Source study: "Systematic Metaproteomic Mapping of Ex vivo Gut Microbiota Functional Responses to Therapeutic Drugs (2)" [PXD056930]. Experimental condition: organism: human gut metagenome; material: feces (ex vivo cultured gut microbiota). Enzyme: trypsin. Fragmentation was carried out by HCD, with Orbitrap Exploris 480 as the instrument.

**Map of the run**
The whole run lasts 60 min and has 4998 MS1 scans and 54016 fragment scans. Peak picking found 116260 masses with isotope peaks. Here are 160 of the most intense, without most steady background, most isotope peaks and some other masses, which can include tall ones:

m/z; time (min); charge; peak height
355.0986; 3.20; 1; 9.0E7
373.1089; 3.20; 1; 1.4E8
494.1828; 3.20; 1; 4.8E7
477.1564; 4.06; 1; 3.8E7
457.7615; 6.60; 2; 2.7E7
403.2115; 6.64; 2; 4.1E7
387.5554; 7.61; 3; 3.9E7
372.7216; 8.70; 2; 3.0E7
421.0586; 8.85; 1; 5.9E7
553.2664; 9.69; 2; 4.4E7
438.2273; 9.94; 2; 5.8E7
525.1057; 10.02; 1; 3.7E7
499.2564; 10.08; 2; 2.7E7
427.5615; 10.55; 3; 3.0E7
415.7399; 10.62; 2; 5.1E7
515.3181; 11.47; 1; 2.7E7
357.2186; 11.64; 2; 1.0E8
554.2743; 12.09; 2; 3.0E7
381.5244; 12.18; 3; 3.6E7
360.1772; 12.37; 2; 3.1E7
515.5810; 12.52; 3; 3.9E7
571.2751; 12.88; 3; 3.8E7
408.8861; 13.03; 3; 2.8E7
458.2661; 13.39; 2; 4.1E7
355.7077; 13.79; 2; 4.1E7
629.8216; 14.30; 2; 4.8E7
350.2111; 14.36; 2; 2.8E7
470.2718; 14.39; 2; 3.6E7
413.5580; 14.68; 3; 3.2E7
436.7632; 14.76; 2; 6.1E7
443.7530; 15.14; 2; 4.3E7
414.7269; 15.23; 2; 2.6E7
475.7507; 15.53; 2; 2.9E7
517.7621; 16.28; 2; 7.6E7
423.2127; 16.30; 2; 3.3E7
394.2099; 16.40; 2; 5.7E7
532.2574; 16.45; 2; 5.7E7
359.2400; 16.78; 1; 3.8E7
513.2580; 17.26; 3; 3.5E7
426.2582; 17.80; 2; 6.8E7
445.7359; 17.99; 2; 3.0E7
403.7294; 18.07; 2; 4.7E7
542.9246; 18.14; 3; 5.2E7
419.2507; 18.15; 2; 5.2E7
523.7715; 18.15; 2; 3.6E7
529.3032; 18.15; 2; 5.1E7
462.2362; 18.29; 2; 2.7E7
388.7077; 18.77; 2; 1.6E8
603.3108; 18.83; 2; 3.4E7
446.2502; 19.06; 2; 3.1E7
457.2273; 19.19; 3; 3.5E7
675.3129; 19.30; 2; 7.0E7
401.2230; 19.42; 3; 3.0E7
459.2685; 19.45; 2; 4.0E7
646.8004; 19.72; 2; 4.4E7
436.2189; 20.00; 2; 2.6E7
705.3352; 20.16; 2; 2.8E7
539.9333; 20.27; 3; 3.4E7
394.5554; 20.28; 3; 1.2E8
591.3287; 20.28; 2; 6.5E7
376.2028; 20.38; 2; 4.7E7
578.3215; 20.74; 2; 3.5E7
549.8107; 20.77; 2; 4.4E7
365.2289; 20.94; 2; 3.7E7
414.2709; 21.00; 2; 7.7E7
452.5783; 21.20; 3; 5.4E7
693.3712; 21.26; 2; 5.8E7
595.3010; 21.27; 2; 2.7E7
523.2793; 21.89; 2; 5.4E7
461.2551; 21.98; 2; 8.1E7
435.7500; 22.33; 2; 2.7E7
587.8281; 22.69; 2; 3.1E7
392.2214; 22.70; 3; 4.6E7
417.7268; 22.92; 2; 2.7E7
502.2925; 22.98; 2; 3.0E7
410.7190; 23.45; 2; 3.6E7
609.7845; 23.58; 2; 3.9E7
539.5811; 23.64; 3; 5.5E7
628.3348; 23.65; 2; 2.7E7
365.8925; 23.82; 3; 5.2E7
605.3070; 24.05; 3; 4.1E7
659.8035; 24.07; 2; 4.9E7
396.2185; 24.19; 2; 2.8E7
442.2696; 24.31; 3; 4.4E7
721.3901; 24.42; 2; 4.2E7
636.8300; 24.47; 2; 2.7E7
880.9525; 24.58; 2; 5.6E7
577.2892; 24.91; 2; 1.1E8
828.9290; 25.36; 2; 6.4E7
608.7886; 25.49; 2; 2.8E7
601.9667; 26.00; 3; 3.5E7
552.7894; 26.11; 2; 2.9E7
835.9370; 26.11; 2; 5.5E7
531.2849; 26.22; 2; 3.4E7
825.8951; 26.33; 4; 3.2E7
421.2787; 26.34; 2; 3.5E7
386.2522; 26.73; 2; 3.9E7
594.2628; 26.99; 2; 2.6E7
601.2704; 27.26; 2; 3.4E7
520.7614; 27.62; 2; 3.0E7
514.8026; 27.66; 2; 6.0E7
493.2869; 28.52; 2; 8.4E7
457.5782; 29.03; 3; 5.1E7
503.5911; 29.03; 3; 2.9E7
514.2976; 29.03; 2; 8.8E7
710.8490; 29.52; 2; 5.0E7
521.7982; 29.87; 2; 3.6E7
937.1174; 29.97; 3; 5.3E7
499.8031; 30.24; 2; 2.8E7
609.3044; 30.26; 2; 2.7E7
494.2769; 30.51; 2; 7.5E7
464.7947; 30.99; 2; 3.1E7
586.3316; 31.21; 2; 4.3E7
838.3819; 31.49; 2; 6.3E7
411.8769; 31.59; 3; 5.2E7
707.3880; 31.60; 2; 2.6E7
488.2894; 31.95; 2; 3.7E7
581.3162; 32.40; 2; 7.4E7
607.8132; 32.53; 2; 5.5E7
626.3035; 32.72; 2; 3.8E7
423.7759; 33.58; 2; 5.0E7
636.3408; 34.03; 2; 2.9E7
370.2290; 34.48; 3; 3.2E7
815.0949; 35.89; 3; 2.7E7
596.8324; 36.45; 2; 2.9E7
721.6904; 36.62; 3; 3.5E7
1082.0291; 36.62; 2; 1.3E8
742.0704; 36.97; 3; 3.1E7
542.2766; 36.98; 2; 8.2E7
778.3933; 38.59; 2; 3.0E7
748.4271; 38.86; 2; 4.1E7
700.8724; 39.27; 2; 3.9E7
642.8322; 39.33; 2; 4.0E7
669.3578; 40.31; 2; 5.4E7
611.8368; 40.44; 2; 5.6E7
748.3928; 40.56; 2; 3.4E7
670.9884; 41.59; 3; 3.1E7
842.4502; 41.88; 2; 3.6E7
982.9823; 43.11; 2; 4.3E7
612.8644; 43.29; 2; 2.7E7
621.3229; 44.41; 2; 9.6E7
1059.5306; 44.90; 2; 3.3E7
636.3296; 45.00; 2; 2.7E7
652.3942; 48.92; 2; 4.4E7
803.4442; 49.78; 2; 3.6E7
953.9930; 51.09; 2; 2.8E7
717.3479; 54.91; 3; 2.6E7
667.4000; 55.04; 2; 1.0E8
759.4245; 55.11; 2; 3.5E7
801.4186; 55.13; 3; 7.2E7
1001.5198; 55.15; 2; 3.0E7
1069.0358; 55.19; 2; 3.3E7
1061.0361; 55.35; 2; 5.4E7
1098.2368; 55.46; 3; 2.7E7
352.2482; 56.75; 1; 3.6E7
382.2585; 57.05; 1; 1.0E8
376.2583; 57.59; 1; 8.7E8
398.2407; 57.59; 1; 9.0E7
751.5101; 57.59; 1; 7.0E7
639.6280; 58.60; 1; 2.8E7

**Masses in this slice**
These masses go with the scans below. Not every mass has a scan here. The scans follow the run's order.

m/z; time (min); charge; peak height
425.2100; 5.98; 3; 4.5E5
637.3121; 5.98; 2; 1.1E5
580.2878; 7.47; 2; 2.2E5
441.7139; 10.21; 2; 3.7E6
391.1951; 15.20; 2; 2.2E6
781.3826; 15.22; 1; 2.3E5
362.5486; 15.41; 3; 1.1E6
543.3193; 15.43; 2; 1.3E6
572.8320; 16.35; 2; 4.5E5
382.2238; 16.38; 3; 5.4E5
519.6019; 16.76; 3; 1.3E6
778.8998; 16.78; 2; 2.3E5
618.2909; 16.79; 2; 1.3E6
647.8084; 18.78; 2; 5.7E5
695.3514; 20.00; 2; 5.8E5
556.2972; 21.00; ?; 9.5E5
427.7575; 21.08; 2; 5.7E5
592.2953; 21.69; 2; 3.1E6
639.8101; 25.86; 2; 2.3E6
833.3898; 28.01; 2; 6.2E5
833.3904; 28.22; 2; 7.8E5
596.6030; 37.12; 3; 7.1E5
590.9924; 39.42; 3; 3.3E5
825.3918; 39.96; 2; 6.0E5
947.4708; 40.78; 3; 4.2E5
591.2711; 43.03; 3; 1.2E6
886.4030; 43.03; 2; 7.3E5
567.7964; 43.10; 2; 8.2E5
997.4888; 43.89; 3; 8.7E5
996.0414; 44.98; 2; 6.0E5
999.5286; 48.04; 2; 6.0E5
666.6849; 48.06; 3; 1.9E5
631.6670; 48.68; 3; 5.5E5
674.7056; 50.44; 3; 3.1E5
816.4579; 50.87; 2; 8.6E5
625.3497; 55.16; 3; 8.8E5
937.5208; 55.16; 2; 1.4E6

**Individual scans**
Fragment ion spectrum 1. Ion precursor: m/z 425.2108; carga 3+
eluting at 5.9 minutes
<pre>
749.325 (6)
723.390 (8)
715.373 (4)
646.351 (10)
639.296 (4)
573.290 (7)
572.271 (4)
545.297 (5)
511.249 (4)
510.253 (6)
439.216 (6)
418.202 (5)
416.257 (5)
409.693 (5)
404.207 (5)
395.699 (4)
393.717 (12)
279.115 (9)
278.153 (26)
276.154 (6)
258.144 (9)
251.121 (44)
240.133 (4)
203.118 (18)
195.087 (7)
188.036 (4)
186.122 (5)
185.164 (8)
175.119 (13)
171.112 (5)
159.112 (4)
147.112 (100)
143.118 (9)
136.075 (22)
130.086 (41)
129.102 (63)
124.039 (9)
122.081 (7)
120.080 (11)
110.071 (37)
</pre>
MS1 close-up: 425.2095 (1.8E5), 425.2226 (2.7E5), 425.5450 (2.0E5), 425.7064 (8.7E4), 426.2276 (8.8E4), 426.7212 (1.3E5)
Explained peaks: [(110.071, "imm(H)"), (129.102, "y1-H2O+"), (130.086, "y1-NH3+"), (136.075, "imm(Y)"), (147.112, "y1+"), (186.122, "internal GK"), (195.087, "b2+"), (258.144, "y2-H2O+"), (276.154, "y2+"), (409.693, "b8-NH3++"), (418.202, "b8++"), (439.216, "y3+"), (510.253, "y4+"), (639.296, "y5+")]
Sequence: HGKTPNEAYEK [near certain]

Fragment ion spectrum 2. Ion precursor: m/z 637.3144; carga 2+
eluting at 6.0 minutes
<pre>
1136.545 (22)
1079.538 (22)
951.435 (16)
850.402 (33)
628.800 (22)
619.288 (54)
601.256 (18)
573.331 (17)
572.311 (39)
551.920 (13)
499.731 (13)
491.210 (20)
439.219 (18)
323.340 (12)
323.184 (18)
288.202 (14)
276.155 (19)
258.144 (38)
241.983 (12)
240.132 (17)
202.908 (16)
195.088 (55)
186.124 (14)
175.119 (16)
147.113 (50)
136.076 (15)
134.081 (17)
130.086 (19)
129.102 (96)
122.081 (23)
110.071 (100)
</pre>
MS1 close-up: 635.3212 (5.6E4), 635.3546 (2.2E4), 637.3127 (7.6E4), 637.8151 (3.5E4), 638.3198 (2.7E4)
The same neutral mass as scan 1, at another charge and at about the same time. Recurring here: scan 1's b2+, y1+, y2+ and y3+.
Explained peaks: [(110.071, "imm(H)"), (129.102, "y1-H2O+"), (130.086, "y1-NH3+"), (136.076, "imm(Y)"), (147.113, "y1+"), (186.124, "internal GK"), (195.088, "b2+"), (258.144, "y2-H2O+"), (276.155, "y2+"), (323.184, "b3+"), (439.219, "y3+"), (499.731, "b9++"), (628.800, "p-NH3++"), (850.402, "y7+"), (951.435, "y8+"), (1079.538, "y9+"), (1136.545, "y10+")]
Sequence: HGKTPNEAYEK [near certain]

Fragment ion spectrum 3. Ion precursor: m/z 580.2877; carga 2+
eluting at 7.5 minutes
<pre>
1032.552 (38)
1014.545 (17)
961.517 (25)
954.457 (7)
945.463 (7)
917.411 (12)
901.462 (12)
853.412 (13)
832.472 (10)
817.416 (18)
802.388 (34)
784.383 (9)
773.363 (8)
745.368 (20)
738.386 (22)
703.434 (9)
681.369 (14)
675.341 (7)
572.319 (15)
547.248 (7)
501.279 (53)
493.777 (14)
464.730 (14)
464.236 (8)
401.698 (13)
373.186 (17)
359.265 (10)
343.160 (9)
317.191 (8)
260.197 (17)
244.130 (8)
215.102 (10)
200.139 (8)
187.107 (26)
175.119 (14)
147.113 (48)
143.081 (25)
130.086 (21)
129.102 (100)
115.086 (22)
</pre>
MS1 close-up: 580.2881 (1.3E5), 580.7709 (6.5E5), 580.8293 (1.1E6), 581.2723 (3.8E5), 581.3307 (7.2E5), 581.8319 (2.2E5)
Explained peaks: [(175.119, "y1+"), (187.107, "a2+"), (215.102, "b2+"), (317.191, "y3+"), (343.160, "b3+"), (464.236, "y9-H2O++"), (464.730, "y9-NH3++"), (547.248, "y5+"), (675.341, "y6+"), (817.416, "y8+")]
Sequence: DVQAAKDDAAR [near certain]
Probably mixed in: KAEETKDVLK, 2+, precursor 580.83. Ions: y1+ 147.113, b2+ 200.139, y2+ 260.197, y3+ 359.265, y6+ 703.434, b7+ 802.388, y7+ 832.472, b8+ 901.462, y8+ 961.517, b9+ 1014.545, y9+ 1032.552

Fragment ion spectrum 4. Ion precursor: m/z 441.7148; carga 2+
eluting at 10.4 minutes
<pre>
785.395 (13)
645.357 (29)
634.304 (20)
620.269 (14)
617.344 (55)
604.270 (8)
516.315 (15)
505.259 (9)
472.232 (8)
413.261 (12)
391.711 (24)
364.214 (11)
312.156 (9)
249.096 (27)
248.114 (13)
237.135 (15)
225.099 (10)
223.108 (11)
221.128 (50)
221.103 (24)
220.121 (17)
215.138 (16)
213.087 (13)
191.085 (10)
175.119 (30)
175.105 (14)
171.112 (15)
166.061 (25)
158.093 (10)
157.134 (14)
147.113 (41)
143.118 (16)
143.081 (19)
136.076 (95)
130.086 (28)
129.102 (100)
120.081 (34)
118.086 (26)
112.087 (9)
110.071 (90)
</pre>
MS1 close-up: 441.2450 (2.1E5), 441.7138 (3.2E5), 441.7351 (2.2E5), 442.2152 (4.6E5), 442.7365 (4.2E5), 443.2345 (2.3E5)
Explained peaks: [(120.081, "imm(F)"), (129.102, "y1-H2O+"), (130.086, "y1-NH3+"), (147.113, "y1+"), (221.128, "a2+"), (505.259, "y5+"), (634.304, "y6+")]
Sequence: TFEADTAK [likely]

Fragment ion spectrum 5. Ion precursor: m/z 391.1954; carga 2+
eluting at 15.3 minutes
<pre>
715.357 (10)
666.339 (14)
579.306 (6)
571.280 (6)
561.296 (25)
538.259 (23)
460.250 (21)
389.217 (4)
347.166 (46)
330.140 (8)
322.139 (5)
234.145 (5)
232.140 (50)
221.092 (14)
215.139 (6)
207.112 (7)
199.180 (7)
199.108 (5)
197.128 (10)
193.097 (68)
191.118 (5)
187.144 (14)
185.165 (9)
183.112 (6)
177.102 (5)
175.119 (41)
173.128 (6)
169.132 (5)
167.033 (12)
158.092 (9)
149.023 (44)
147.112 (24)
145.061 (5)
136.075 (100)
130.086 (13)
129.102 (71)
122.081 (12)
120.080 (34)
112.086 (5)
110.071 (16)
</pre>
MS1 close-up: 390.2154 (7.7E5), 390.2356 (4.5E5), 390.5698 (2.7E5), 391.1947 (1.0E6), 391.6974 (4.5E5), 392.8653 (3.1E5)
Explained peaks: [(112.086, "imm(R-NH3)"), (136.075, "imm(Y)"), (158.092, "y1-NH3+"), (175.119, "y1+"), (187.144, "internal TI-CO"), (193.097, "a2+"), (197.128, "internal TI-H2O"), (215.139, "internal TI"), (221.092, "b2+"), (232.140, "y2+"), (322.139, "b3+"), (330.140, "y3-NH3+"), (347.166, "y3+"), (460.250, "y4+"), (561.296, "y5+")]
Sequence: YGTIDGR [near certain]

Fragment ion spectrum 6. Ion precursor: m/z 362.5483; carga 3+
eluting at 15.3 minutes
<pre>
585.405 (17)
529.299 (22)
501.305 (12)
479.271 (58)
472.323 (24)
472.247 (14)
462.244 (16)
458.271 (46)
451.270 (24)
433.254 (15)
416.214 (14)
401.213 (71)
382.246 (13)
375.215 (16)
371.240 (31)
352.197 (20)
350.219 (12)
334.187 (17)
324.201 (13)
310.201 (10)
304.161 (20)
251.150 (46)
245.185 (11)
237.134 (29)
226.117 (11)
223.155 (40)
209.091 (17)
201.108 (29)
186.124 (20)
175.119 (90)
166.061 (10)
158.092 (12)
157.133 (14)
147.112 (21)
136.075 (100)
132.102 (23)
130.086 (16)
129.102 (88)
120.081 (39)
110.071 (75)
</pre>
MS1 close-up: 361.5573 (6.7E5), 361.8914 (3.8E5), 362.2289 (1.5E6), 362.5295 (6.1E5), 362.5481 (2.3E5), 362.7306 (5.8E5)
Explained peaks: [(158.092, "y1-NH3+"), (175.119, "y1+"), (186.124, "y3++"), (371.240, "y3+"), (416.214, "b4+"), (458.271, "y4+"), (479.271, "y9++"), (501.305, "a5+"), (529.299, "b5+")]
Sequence: KTGEIVSPVR [near certain]

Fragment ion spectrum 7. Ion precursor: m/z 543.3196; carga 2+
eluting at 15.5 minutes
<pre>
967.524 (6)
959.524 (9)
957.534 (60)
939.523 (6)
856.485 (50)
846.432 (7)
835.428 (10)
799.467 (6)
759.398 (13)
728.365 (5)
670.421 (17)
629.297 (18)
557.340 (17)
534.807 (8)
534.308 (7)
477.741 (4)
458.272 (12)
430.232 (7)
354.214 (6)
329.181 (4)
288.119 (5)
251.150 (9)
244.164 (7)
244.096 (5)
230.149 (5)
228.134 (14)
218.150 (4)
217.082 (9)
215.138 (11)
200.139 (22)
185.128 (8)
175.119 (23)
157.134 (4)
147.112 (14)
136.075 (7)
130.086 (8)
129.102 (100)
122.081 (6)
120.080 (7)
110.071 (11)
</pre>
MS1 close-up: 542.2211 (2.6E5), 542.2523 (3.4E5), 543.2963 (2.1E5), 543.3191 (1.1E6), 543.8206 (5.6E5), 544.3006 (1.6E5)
Explained peaks: [(175.119, "y1+"), (230.149, "b2+"), (288.119, "internal TGE"), (354.214, "y3-NH3+"), (458.272, "y4+"), (534.308, "p-H2O++"), (534.807, "p-NH3++"), (557.340, "y5+"), (670.421, "y6+"), (799.467, "y7+"), (856.485, "y8+"), (939.523, "y9-H2O+"), (957.534, "y9+")]
Sequence: KTGEIVSPVR [near certain]

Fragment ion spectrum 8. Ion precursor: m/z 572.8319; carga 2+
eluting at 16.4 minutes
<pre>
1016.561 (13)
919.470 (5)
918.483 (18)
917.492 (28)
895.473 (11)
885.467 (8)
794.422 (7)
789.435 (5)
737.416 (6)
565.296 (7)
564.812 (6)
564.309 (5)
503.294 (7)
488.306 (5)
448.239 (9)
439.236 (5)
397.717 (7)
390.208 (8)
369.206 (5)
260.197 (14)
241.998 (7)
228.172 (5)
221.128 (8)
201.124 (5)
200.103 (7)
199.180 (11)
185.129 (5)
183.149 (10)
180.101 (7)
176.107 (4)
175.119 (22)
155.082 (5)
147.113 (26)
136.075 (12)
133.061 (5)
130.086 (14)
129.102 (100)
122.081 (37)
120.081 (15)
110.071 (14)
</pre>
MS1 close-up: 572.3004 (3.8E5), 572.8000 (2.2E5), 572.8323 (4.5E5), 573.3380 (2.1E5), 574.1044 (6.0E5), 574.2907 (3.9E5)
Explained peaks: [(129.102, "y1-H2O+"), (130.086, "y1-NH3+"), (147.113, "y1+"), (200.103, "internal GAA"), (228.172, "b2+"), (260.197, "y2+"), (488.306, "y4+"), (789.435, "y7+"), (885.467, "b9+"), (917.492, "y9+"), (1016.561, "y10+")]
Sequence: KVGAATEVELK [near certain]

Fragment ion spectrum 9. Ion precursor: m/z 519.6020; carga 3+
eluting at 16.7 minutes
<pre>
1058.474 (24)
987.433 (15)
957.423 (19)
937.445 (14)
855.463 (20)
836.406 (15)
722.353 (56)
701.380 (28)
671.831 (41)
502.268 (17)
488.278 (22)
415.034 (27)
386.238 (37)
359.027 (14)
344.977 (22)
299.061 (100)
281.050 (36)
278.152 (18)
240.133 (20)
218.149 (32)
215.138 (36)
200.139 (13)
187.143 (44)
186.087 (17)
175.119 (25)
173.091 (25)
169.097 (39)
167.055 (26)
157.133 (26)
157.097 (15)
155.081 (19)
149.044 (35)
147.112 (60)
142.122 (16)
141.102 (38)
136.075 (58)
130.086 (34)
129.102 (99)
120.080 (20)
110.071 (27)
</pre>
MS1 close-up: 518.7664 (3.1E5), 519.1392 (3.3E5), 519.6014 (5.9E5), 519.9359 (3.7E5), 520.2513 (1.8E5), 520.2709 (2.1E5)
Explained peaks: [(129.102, "y1-H2O+"), (130.086, "y1-NH3+"), (147.112, "y1+"), (187.143, "a2+"), (200.139, "y2-H2O+"), (215.138, "b2+"), (218.149, "y2+"), (240.133, "internal APA"), (386.238, "y4+"), (671.831, "y12++"), (722.353, "y13++")]
Sequence: ITINREDEEAPAAK [very likely]

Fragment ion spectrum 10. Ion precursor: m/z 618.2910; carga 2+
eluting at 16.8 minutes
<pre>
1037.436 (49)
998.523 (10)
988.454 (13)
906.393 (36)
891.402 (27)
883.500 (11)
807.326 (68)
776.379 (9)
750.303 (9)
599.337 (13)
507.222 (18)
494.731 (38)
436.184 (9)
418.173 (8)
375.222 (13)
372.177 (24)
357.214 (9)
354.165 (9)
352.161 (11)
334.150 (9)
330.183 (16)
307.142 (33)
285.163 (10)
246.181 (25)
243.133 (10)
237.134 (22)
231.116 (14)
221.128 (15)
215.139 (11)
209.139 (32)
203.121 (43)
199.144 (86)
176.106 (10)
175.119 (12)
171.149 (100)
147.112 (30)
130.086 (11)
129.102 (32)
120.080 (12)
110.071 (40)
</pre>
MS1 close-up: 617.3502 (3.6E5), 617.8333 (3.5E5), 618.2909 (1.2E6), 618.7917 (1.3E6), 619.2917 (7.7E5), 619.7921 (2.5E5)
Explained peaks: [(129.102, "y1-H2O+"), (130.086, "y1-NH3+"), (147.112, "y1+"), (171.149, "a2+"), (199.144, "b2+"), (203.121, "internal VM-CO"), (231.116, "internal VM"), (307.142, "y2+"), (330.183, "b3+"), (418.173, "y3-H2O+"), (436.184, "y3+"), (507.222, "y4+"), (750.303, "y6+"), (807.326, "y7+"), (906.393, "y8+"), (1037.436, "y9+")]
Sequence: VVMVGNEAEC[Carbamidomethyl]K [near certain]

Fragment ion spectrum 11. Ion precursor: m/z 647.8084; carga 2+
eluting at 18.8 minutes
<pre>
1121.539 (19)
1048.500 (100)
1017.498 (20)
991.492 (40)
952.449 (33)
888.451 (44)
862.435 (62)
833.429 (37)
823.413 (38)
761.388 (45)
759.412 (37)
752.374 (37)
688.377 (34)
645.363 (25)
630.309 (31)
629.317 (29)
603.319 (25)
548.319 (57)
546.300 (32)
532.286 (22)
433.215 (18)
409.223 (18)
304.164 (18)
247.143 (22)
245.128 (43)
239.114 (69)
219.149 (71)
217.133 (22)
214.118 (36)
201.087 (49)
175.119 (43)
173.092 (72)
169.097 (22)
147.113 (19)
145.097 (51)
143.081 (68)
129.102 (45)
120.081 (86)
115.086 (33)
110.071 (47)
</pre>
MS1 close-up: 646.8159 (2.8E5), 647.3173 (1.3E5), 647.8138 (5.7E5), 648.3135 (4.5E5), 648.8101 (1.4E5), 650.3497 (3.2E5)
Explained peaks: [(115.086, "a2+"), (143.081, "b2+"), (175.119, "y1+"), (214.118, "b3+"), (548.319, "y4+"), (688.377, "y6-CH4SO+"), (752.374, "y6+"), (759.412, "y7-CH4SO+"), (823.413, "y7+"), (888.451, "y8-CH4SO+"), (952.449, "y8+"), (1017.498, "y9-CH4SO+")]
Sequence: AAAEEAGM[Oxidation]PLYR [near certain]

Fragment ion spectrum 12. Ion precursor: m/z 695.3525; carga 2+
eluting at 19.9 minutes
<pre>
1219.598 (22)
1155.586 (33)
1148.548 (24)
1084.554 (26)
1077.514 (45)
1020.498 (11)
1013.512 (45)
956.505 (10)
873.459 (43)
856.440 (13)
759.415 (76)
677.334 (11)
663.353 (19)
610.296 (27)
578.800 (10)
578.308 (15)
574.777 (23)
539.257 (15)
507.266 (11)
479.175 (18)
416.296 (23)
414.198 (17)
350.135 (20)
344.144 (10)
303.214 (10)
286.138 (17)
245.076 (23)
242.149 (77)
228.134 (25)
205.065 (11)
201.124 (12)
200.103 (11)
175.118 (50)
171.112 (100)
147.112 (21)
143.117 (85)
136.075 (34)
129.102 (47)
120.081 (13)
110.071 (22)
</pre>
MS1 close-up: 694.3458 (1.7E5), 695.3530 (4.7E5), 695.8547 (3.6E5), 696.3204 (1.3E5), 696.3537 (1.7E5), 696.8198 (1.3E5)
Explained peaks: [(143.117, "a2+"), (171.112, "b2+"), (175.118, "y1+"), (200.103, "internal AAG"), (205.065, "internal GM[Oxidation]"), (242.149, "b3+"), (303.214, "y2+"), (416.296, "y3+"), (539.257, "y9++"), (574.777, "y10++"), (610.296, "y11++"), (663.353, "p-CH4SO++"), (759.415, "y6+"), (856.440, "y7-NH3+"), (873.459, "y7+"), (1013.512, "y9-CH4SO+"), (1020.498, "y8+"), (1077.514, "y9+"), (1084.554, "y10-CH4SO+"), (1148.548, "y10+"), (1155.586, "y11-CH4SO+"), (1219.598, "y11+")]
Sequence: AVAAGM[Oxidation]NPMDLKR [near certain]

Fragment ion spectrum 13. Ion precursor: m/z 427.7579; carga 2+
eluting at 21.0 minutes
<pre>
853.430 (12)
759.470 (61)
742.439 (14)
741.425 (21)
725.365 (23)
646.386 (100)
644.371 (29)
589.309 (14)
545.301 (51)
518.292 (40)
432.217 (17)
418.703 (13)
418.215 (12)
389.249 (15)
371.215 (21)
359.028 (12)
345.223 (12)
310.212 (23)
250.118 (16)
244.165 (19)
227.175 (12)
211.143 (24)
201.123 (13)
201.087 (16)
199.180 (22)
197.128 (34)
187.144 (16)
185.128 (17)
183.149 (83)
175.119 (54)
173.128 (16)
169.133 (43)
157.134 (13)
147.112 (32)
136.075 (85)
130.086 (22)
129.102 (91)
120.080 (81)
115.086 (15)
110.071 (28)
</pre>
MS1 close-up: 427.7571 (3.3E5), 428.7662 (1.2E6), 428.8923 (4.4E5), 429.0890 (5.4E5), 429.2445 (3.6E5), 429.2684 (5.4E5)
Explained peaks: [(175.119, "y1+"), (183.149, "a2+"), (211.143, "b2+"), (310.212, "b3+"), (371.215, "y7++"), (432.217, "y4+"), (545.301, "y5+"), (644.371, "y6+"), (741.425, "y7+")]
Sequence: IPVIAGER [near certain]

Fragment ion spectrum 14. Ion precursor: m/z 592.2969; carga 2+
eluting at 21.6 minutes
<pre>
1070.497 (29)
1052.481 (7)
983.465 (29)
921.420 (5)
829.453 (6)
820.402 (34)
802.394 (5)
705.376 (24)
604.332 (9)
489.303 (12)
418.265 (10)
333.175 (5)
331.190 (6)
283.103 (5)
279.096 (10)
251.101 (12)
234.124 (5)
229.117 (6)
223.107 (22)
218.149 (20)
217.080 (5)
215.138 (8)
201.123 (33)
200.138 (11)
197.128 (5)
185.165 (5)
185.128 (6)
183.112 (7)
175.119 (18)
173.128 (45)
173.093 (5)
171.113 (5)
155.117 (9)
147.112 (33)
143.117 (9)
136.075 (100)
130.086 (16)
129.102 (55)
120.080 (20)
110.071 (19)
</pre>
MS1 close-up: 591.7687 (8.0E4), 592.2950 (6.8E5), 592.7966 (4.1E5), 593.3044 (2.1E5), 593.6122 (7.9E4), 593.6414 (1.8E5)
Explained peaks: [(129.102, "y1-H2O+"), (130.086, "y1-NH3+"), (136.075, "imm(Y)"), (147.112, "y1+"), (173.128, "a2+"), (183.112, "b2-H2O+"), (185.128, "internal IA"), (200.138, "y2-H2O+"), (201.123, "b2+"), (217.080, "internal DT"), (218.149, "y2+"), (223.107, "internal SY-CO"), (251.101, "internal SY"), (279.096, "internal YD"), (418.265, "y4+"), (489.303, "y5+"), (604.332, "y6+"), (705.376, "y7+"), (802.394, "y8-H2O+"), (820.402, "y8+"), (983.465, "y9+"), (1052.481, "y10-H2O+"), (1070.497, "y10+")]
Sequence: LSYDTDASIAK [near certain]

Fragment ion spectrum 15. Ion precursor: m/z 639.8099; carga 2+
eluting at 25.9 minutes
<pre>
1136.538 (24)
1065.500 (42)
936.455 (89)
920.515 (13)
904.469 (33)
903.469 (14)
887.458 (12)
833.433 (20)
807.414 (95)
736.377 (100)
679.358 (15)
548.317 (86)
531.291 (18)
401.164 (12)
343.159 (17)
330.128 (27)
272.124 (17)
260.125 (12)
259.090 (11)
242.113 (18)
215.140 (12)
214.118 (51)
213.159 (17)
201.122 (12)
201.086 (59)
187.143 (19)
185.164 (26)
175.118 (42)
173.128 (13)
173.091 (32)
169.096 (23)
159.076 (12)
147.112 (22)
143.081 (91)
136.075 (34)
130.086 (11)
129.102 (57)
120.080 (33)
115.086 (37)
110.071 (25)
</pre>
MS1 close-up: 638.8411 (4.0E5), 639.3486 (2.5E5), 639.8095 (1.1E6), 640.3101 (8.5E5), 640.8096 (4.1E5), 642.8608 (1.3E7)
Compared with scan 11, the neutral mass is about 16.00 Da lighter. Shared peaks include that scan's b2+, b3+, y1+ and y4+. Moved by the same mass: scan 11's y6+ to 736.377, y7+ to 807.414, y8+ to 936.455.
Explained peaks: [(115.086, "a2+"), (136.075, "imm(Y)"), (143.081, "b2+"), (173.091, "internal AE-CO"), (175.118, "y1+"), (201.086, "internal AE"), (214.118, "b3+"), (259.090, "internal EE"), (272.124, "internal AAE"), (330.128, "internal AEE"), (343.159, "b4+"), (401.164, "internal AAEE"), (531.291, "y4-NH3+"), (548.317, "y4+"), (679.358, "y5+"), (736.377, "y6+"), (807.414, "y7+"), (936.455, "y8+"), (1065.500, "y9+"), (1136.538, "y10+")]
Sequence: AAAEEAGMPLYR [near certain]

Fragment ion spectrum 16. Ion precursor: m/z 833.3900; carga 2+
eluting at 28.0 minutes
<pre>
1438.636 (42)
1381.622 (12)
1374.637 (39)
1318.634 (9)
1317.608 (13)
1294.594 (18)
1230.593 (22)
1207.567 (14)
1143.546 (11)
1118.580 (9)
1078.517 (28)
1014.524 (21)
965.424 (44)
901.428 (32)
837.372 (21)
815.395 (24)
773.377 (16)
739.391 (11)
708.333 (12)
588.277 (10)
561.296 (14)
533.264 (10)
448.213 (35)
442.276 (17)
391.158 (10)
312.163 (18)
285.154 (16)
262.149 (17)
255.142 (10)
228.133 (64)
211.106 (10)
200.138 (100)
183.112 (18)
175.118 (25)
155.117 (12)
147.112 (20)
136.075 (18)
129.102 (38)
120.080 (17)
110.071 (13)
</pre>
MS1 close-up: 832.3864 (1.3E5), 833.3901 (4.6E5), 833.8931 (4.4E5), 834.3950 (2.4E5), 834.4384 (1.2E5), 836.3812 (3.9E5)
Explained peaks: [(175.118, "y1+"), (200.138, "a2+"), (211.106, "b2-NH3+"), (228.133, "b2+"), (262.149, "y2+"), (285.154, "b3+"), (448.213, "y4+"), (561.296, "y5+"), (708.333, "y6+"), (773.377, "y7-CH4SO+"), (837.372, "y7+"), (901.428, "y8-CH4SO+"), (965.424, "y8+"), (1078.517, "y9+"), (1207.567, "y10+"), (1230.593, "y11-CH4SO+"), (1294.594, "y11+"), (1374.637, "y13-CH4SO+"), (1381.622, "y12+"), (1438.636, "y13+")]
Sequence: NLGSSEIQEM[Oxidation]IGESR [near certain]

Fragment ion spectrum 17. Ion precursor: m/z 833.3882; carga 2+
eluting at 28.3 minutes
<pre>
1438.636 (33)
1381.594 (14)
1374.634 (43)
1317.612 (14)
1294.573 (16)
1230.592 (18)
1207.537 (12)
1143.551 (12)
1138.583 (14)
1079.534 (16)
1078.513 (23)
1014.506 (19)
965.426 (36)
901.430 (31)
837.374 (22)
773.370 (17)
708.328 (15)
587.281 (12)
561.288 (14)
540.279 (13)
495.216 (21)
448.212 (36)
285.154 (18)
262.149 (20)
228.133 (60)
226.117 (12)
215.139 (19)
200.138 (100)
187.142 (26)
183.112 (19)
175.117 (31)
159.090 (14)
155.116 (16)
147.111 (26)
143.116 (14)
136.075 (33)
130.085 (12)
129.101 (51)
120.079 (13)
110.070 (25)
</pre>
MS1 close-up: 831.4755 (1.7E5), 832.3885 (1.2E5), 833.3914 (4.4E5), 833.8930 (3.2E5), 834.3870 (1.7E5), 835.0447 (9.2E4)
Same precursor as scan 16 and at about the same time. Shared peaks include that scan's y4+, y5+, y6+, y7+, y8+, y9+, y11+ and y13+.
Explained peaks: [(175.117, "y1+"), (200.138, "a2+"), (228.133, "b2+"), (262.149, "y2+"), (285.154, "b3+"), (448.212, "y4+"), (561.288, "y5+"), (708.328, "y6+"), (773.370, "y7-CH4SO+"), (837.374, "y7+"), (901.430, "y8-CH4SO+"), (965.426, "y8+"), (1078.513, "y9+"), (1143.551, "y10-CH4SO+"), (1230.592, "y11-CH4SO+"), (1294.573, "y11+"), (1317.612, "y12-CH4SO+"), (1374.634, "y13-CH4SO+"), (1438.636, "y13+")]
Sequence: NLGSSEIQEM[Oxidation]IGESR [near certain]

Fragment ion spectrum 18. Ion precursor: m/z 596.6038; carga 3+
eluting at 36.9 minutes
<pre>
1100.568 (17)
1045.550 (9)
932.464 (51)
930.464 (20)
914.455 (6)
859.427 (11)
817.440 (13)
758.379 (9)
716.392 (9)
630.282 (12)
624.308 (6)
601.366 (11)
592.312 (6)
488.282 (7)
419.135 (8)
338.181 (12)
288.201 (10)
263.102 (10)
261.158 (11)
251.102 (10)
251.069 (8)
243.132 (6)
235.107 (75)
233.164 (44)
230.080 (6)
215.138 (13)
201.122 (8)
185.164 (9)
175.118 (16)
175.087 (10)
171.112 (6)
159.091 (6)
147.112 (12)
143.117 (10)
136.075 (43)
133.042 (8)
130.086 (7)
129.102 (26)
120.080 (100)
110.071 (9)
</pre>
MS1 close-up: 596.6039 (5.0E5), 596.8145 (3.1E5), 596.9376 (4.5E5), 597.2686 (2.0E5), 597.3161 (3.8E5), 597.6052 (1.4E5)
Explained peaks: [(120.080, "imm(F)"), (136.075, "imm(Y)"), (143.117, "internal GL-CO"), (171.112, "internal GL"), (175.118, "y1+"), (235.107, "a2+"), (263.102, "b2+"), (338.181, "y2+"), (624.308, "y10++"), (630.282, "y4+"), (758.379, "y5+"), (859.427, "y6+"), (930.464, "y7+"), (1100.568, "y9+")]
Sequence: DFDYM[Oxidation]GLATKYEYR [near certain]

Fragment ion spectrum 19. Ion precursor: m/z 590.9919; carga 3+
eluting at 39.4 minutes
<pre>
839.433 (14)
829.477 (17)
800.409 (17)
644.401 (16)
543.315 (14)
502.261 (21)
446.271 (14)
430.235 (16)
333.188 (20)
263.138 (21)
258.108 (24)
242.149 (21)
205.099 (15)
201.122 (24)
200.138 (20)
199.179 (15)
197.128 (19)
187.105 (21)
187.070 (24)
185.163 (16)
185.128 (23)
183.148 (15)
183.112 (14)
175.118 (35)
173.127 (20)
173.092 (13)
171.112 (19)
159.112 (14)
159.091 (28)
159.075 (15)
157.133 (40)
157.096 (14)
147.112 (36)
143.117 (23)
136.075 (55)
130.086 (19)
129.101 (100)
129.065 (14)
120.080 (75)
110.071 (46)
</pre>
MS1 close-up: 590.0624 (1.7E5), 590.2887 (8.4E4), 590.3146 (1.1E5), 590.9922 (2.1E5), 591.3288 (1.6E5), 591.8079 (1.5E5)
Explained peaks: [(129.101, "y1-H2O+"), (130.086, "y1-NH3+"), (147.112, "y1+"), (430.235, "b4+"), (543.315, "b5+"), (644.401, "y6+"), (800.409, "b7+"), (829.477, "y8+")]
Sequence: KEATIQEAAGQAEAILK [very likely]

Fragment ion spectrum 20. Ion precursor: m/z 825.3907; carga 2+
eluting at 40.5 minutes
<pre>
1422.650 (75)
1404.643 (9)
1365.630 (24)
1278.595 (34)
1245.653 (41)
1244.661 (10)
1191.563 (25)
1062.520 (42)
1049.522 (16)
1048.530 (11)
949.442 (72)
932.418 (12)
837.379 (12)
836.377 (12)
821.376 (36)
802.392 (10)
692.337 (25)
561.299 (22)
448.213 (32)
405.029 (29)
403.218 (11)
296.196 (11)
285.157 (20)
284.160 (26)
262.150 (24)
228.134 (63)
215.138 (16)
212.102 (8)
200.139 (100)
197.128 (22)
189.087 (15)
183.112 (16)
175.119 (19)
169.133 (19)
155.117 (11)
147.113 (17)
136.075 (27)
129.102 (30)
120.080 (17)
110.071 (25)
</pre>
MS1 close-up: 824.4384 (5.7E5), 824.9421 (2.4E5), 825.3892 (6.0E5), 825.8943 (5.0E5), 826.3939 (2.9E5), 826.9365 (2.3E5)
Relative to scan 17, this peptide measures about 15.99 Da lighter. Shared peaks include scan 17's b2+, b3+, y1+, y2+, y4+ and y5+. Moved by the same mass: scan 17's y6+ to 692.337, y7+ to 821.376, y8+ to 949.442, y9+ to 1062.520, y11+ to 1278.595.
Explained peaks: [(175.119, "y1+"), (200.139, "a2+"), (228.134, "b2+"), (262.150, "y2+"), (285.157, "b3+"), (448.213, "y4+"), (561.299, "y5+"), (692.337, "y6+"), (821.376, "y7+"), (932.418, "y8-NH3+"), (949.442, "y8+"), (1062.520, "y9+"), (1191.563, "y10+"), (1278.595, "y11+"), (1365.630, "y12+"), (1404.643, "y13-H2O+"), (1422.650, "y13+")]
Sequence: NLGSSEIQEMIGESR [near certain]

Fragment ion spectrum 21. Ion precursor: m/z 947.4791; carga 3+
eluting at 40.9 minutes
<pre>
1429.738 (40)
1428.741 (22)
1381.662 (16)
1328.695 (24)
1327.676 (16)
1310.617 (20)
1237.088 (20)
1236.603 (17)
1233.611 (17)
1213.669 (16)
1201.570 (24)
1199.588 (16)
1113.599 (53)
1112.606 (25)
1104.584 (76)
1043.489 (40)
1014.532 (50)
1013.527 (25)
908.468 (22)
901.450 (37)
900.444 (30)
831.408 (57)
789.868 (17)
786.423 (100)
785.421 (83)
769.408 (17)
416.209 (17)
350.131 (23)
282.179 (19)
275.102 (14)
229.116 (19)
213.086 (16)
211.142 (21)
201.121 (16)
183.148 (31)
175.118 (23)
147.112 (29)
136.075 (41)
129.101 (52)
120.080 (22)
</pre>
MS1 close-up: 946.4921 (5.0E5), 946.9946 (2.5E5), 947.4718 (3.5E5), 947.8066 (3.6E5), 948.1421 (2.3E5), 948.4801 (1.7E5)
Explained peaks: [(120.080, "imm(F)"), (129.101, "y1-H2O+"), (136.075, "imm(Y)"), (147.112, "y1+"), (908.468, "y8+"), (1104.584, "y10+"), (1236.603, "y21++")]
Sequence: GTPLAYNKDFQEDKEPVFDAIDTVK [toss-up]

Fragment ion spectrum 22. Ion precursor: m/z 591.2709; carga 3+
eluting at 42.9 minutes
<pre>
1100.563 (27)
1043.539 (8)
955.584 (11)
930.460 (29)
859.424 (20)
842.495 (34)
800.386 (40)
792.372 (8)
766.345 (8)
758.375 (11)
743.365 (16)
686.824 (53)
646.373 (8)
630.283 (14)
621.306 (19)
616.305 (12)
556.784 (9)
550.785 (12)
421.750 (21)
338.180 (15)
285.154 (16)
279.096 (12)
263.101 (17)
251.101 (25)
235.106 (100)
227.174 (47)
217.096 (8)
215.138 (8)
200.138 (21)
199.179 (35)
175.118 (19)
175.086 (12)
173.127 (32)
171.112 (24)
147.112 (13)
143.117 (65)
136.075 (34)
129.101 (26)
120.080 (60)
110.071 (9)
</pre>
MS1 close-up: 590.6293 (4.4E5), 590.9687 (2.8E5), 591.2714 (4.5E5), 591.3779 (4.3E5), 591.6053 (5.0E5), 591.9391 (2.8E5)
Against scan 18, this peptide measures about 16.00 Da lighter. The peaks in common include scan 18's b2+, y1+, y2+, y4+, y5+, y6+, y7+ and y9+. Moved by the same mass, divided by the ion's charge: scan 18's y10++ to 616.305.
Explained peaks: [(120.080, "imm(F)"), (136.075, "imm(Y)"), (175.118, "y1+"), (235.106, "a2+"), (263.101, "b2+"), (338.180, "y2+"), (550.785, "y9++"), (616.305, "y10++"), (630.283, "y4+"), (758.375, "y5+"), (859.424, "y6+"), (930.460, "y7+"), (1043.539, "y8+"), (1100.563, "y9+")]
Sequence: DFDYMGLATKYEYR [near certain]

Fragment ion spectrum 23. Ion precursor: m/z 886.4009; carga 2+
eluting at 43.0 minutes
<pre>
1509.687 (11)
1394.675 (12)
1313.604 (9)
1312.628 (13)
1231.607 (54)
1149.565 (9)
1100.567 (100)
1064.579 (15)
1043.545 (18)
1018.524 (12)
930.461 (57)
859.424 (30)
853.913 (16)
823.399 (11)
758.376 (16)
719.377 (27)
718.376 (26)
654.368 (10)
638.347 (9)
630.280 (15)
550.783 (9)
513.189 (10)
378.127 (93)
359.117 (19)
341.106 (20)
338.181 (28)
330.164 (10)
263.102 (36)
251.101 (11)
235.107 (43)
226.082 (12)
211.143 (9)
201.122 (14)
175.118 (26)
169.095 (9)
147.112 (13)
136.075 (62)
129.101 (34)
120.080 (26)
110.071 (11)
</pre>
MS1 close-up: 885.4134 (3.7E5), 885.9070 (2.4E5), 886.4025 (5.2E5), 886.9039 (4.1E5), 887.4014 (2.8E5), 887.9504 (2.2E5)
Same neutral mass as scan 22, at another charge and at about the same time. Recurring here: that scan's y2+, y4+, y5+, y6+, y7+, y8+, y9+ and y9++.
Explained peaks: [(120.080, "imm(F)"), (136.075, "imm(Y)"), (175.118, "y1+"), (235.107, "a2+"), (263.102, "b2+"), (338.181, "y2+"), (378.127, "b3+"), (550.783, "y9++"), (630.280, "y4+"), (758.376, "y5+"), (859.424, "y6+"), (930.461, "y7+"), (1043.545, "y8+"), (1100.567, "y9+"), (1231.607, "y10+"), (1394.675, "y11+"), (1509.687, "y12+")]
Sequence: DFDYMGLATKYEYR [near certain]

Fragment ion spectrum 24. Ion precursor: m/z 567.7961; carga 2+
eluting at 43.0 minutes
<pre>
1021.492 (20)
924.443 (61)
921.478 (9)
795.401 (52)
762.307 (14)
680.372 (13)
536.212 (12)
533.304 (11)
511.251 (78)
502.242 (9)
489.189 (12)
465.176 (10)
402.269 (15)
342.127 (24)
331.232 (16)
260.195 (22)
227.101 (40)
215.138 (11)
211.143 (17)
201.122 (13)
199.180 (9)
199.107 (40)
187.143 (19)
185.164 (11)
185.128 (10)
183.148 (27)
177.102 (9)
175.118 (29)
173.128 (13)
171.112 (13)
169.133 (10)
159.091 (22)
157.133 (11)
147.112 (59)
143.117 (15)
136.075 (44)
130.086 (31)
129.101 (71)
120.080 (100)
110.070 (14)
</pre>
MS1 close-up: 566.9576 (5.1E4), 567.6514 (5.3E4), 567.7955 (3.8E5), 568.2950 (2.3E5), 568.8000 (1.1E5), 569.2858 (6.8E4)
Explained peaks: [(120.080, "imm(F)"), (129.101, "y1-H2O+"), (130.086, "y1-NH3+"), (147.112, "y1+"), (157.133, "internal AL-CO"), (183.148, "a2+"), (185.128, "internal AL"), (199.107, "internal PE-CO"), (211.143, "b2+"), (227.101, "internal PE"), (260.195, "y2+"), (331.232, "y3+"), (342.127, "internal PED"), (402.269, "y4+"), (465.176, "internal DFMA"), (502.242, "y9-H2O++"), (511.251, "y9++"), (533.304, "y5+"), (680.372, "y6+"), (795.401, "y7+"), (924.443, "y8+"), (1021.492, "y9+")]
Sequence: LPEDFMAALK [near certain]

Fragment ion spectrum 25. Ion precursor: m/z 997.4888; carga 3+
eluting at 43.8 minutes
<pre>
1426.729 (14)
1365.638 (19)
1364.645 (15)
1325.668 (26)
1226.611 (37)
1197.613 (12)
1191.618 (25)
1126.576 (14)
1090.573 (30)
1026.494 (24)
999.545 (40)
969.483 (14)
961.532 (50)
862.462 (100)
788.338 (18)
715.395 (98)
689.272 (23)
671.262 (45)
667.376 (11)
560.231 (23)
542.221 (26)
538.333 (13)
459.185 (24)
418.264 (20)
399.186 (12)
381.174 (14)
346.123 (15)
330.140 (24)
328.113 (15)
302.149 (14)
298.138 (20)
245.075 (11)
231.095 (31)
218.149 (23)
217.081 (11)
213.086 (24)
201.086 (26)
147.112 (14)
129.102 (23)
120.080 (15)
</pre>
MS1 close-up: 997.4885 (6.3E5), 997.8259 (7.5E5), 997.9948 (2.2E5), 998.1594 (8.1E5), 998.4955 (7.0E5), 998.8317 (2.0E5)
Explained peaks: [(120.080, "imm(F)"), (129.102, "y1-H2O+"), (147.112, "y1+"), (201.086, "internal AE"), (213.086, "internal ET-H2O"), (217.081, "internal TD"), (218.149, "y2+"), (231.095, "internal ET"), (245.075, "internal DE"), (298.138, "internal PAE"), (302.149, "a3+"), (328.113, "internal ETD-H2O"), (330.140, "b3+"), (346.123, "internal ETD"), (399.186, "internal PAET"), (418.264, "y4+"), (459.185, "b4+"), (542.221, "b5-H2O+"), (560.231, "b5+"), (671.262, "b6-H2O+"), (689.272, "b6+"), (715.395, "y7+"), (788.338, "b7+"), (862.462, "y8+"), (961.532, "y9+"), (1090.573, "y10+"), (1126.576, "b10+"), (1191.618, "y11+"), (1197.613, "b11+"), (1325.668, "b12+")]
Sequence: [Gln->pyro-Glu]-QFAETEVKPLAQETDETEVFPAETVAK [near certain]

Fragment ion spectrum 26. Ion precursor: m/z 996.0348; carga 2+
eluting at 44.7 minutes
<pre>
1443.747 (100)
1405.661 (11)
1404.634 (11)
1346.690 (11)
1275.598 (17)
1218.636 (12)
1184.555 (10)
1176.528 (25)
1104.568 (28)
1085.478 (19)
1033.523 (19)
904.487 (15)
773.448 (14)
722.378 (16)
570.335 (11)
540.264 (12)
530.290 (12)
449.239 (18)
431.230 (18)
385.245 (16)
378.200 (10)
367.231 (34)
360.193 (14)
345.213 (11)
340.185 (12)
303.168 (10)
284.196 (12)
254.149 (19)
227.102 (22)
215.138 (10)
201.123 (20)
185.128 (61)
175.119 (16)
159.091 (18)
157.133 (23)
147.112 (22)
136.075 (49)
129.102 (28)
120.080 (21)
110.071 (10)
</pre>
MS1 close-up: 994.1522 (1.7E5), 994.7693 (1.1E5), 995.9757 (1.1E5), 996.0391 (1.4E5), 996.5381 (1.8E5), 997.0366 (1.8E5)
Explained peaks: [(129.102, "y1-H2O+"), (136.075, "imm(Y)"), (147.112, "y1+"), (157.133, "a2+"), (185.128, "b2+"), (201.123, "internal VT"), (227.102, "internal PE"), (284.196, "b3+"), (340.185, "internal PEI"), (367.231, "b4-H2O+"), (385.245, "b4+"), (530.290, "b5-H2O+"), (540.264, "internal PEIAE"), (722.378, "y13++"), (773.448, "y7+"), (904.487, "y8+"), (1033.523, "y9+"), (1104.568, "y10+"), (1443.747, "y13+")]
Sequence: LAVTYPEIAEMQTNAVIK [near certain]

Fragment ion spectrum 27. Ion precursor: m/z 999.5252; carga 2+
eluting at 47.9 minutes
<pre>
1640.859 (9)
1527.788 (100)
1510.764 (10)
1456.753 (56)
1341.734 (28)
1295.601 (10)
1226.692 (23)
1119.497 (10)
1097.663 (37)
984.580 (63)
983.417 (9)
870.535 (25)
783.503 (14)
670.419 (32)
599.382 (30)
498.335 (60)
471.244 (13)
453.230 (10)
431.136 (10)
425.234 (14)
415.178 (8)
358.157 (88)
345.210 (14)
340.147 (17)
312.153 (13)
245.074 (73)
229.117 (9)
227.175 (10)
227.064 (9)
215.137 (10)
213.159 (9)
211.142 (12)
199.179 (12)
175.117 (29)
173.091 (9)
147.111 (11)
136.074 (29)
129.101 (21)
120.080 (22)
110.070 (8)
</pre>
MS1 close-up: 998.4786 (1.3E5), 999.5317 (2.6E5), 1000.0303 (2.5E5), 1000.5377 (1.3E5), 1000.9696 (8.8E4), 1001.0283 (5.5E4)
Explained peaks: [(173.091, "internal AT"), (175.117, "y1+"), (199.179, "internal LI-CO"), (211.142, "internal PI"), (227.064, "b2-H2O+"), (227.175, "internal LI"), (229.117, "internal DL"), (245.074, "b2+"), (340.147, "b3-H2O+"), (358.157, "b3+"), (415.178, "internal IADD"), (431.136, "internal ADDE"), (453.230, "b4-H2O+"), (471.244, "b4+"), (498.335, "y4+"), (599.382, "y5+"), (670.419, "y6+"), (783.503, "y7+"), (870.535, "y8+"), (984.580, "y9+"), (1097.663, "y10+"), (1226.692, "y11+"), (1341.734, "y12+"), (1456.753, "y13+"), (1510.764, "y14-NH3+"), (1527.788, "y14+"), (1640.859, "y15+")]
Sequence: EDLIADDEINSLATPIIR [near certain]

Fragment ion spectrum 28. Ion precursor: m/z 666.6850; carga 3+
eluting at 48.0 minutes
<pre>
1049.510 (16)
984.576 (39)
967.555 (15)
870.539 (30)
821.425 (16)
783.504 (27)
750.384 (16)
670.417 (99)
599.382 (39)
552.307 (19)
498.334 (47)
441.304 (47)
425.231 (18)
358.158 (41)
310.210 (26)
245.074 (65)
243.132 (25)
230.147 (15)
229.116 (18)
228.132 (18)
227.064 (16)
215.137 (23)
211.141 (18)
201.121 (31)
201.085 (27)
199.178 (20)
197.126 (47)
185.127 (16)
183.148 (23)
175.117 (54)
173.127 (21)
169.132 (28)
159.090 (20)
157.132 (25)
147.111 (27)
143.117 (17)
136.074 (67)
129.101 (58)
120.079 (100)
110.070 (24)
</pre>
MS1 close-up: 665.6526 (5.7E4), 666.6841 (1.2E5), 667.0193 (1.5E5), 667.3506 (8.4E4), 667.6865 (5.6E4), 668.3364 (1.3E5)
The same neutral mass as scan 27, at another charge and at about the same time. Shared peaks include scan 27's b3+, y1+, y4+, y5+, y6+, y7+, y8+ and y9+.
Explained peaks: [(175.117, "y1+"), (227.064, "b2-H2O+"), (245.074, "b2+"), (358.158, "b3+"), (498.334, "y4+"), (599.382, "y5+"), (670.417, "y6+"), (783.504, "y7+"), (870.539, "y8+"), (967.555, "y9-NH3+"), (984.576, "y9+")]
Sequence: EDLIADDEINSLATPIIR [near certain]

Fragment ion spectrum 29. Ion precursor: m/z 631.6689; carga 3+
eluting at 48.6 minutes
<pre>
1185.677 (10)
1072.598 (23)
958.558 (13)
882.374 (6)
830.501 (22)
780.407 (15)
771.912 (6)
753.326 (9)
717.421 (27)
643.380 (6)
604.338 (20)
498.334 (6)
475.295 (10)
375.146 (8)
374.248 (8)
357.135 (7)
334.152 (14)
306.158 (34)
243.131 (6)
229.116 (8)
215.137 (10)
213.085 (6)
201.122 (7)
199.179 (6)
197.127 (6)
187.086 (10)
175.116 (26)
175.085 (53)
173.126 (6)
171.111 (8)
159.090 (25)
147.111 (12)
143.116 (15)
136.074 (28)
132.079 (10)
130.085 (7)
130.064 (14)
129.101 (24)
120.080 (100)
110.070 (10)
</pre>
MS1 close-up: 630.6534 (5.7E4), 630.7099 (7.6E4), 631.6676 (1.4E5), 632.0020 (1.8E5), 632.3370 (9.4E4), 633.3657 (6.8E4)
Explained peaks: [(120.080, "imm(F)"), (159.090, "imm(W)"), (175.116, "y1+"), (215.137, "internal EL-CO"), (243.131, "internal EL"), (306.158, "a2+"), (334.152, "b2+"), (374.248, "y3+"), (375.146, "internal SGTE"), (475.295, "y4+"), (604.338, "y5+"), (717.421, "y6+"), (771.912, "y14-NH3++"), (780.407, "y14++"), (830.501, "y7+"), (958.558, "y8+"), (1072.598, "y9+"), (1185.677, "y10+")]
Sequence: FWSGTELNQLLETAKR [near certain]

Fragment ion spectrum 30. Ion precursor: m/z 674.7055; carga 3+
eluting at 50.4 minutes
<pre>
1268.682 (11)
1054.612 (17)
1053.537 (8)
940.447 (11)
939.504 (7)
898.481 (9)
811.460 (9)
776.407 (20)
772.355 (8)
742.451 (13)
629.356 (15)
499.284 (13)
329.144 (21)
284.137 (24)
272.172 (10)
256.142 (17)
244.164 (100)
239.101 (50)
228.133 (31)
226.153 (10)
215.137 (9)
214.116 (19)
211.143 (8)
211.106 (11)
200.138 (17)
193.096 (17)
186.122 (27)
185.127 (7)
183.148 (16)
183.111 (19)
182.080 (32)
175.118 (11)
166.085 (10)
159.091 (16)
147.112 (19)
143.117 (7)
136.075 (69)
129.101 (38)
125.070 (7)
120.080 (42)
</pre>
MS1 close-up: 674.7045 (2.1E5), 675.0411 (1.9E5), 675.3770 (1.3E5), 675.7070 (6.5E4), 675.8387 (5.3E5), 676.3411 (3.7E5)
Explained peaks: [(129.101, "y1-H2O+"), (147.112, "y1+"), (159.091, "imm(W)"), (200.138, "a2+"), (211.106, "b2-NH3+"), (226.153, "y2-H2O+"), (228.133, "b2+"), (244.164, "y2+"), (629.356, "y6+"), (1054.612, "y11+")]
Sequence: LNPWSELQGAAILAAKDPK [very likely]

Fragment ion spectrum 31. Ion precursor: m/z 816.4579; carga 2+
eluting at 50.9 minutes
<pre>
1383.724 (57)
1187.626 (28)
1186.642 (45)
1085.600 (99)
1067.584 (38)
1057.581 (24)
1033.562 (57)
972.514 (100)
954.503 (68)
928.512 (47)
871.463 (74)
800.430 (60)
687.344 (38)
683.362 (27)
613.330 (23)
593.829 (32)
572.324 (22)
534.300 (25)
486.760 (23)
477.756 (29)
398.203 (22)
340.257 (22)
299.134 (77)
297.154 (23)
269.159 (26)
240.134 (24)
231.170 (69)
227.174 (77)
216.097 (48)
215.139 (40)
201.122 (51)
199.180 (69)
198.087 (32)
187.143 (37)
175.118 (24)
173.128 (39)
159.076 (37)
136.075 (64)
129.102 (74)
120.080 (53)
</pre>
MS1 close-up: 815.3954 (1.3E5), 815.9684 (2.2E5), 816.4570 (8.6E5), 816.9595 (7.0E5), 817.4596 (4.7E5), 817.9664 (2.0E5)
Explained peaks: [(159.076, "internal TG"), (173.128, "internal TV-CO"), (187.143, "internal TL-CO"), (198.087, "internal TGG-H2O"), (201.122, "internal TV"), (215.139, "internal TL"), (216.097, "internal TGG"), (231.170, "y2+"), (477.756, "b9-H2O++"), (486.760, "b9++"), (534.300, "b10-H2O++"), (572.324, "b5+"), (593.829, "b11++"), (613.330, "b12-H2O++"), (687.344, "b6+"), (800.430, "b7+"), (871.463, "b8+"), (954.503, "b9-H2O+"), (972.514, "b9+"), (1067.584, "b10-H2O+"), (1085.600, "b10+"), (1186.642, "b11+"), (1383.724, "b14-H2O+")]
Sequence: KAMLQDIATLTGGTVI [near certain]

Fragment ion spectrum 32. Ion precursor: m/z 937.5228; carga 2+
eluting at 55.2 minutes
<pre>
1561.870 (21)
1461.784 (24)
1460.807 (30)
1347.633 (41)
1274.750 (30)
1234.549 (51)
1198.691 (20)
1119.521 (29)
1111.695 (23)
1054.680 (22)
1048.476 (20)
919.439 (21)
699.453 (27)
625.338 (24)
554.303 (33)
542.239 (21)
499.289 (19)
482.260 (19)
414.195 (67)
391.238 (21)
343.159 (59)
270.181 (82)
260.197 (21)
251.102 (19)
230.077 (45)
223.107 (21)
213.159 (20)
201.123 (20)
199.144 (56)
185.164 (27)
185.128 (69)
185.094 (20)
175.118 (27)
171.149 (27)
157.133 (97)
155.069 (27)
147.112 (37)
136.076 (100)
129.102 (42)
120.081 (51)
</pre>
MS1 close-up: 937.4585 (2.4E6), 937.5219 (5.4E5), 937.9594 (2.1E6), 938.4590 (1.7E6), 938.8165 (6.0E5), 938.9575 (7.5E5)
Explained peaks: [(136.076, "imm(Y)"), (157.133, "a2+"), (175.118, "y1+"), (185.128, "b2+"), (699.453, "y7+"), (1111.695, "y11+"), (1274.750, "y12+"), (1460.807, "y14+"), (1561.870, "y15+")]
Sequence: LAQTGEYDALIALGAVIR [very likely]

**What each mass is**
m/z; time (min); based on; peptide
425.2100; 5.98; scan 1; HGKTPNEAYEK
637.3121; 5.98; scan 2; HGKTPNEAYEK
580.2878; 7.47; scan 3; DVQAAKDDAAR
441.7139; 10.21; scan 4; TFEADTAK (uncertain)
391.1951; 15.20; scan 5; YGTIDGR
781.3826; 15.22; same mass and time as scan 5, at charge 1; YGTIDGR
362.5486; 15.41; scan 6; KTGEIVSPVR
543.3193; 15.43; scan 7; KTGEIVSPVR
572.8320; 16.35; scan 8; KVGAATEVELK
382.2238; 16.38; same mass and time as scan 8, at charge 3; KVGAATEVELK
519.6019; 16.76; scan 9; ITINREDEEAPAAK
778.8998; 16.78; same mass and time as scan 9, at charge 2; ITINREDEEAPAAK
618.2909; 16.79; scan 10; VVMVGNEAEC[Carbamidomethyl]K
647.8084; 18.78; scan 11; AAAEEAGM[Oxidation]PLYR
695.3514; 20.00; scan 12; AVAAGM[Oxidation]NPMDLKR
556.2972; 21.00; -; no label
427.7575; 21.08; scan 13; IPVIAGER
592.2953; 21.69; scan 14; LSYDTDASIAK
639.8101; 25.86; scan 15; AAAEEAGMPLYR
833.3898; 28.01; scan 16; NLGSSEIQEM[Oxidation]IGESR
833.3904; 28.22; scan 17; NLGSSEIQEM[Oxidation]IGESR
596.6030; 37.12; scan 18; DFDYM[Oxidation]GLATKYEYR
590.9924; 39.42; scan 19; KEATIQEAAGQAEAILK
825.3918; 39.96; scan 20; NLGSSEIQEMIGESR
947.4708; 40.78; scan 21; GTPLAYNKDFQEDKEPVFDAIDTVK (uncertain)
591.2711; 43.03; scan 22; DFDYMGLATKYEYR
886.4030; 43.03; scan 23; DFDYMGLATKYEYR
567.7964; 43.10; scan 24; LPEDFMAALK
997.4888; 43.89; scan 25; [Gln->pyro-Glu]-QFAETEVKPLAQETDETEVFPAETVAK
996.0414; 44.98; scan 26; LAVTYPEIAEMQTNAVIK
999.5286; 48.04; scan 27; EDLIADDEINSLATPIIR
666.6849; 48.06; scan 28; EDLIADDEINSLATPIIR
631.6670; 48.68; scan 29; FWSGTELNQLLETAKR
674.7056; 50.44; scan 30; LNPWSELQGAAILAAKDPK
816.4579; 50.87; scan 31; KAMLQDIATLTGGTVI
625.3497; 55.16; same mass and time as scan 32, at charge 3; LAQTGEYDALIALGAVIR
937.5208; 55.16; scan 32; LAQTGEYDALIALGAVIR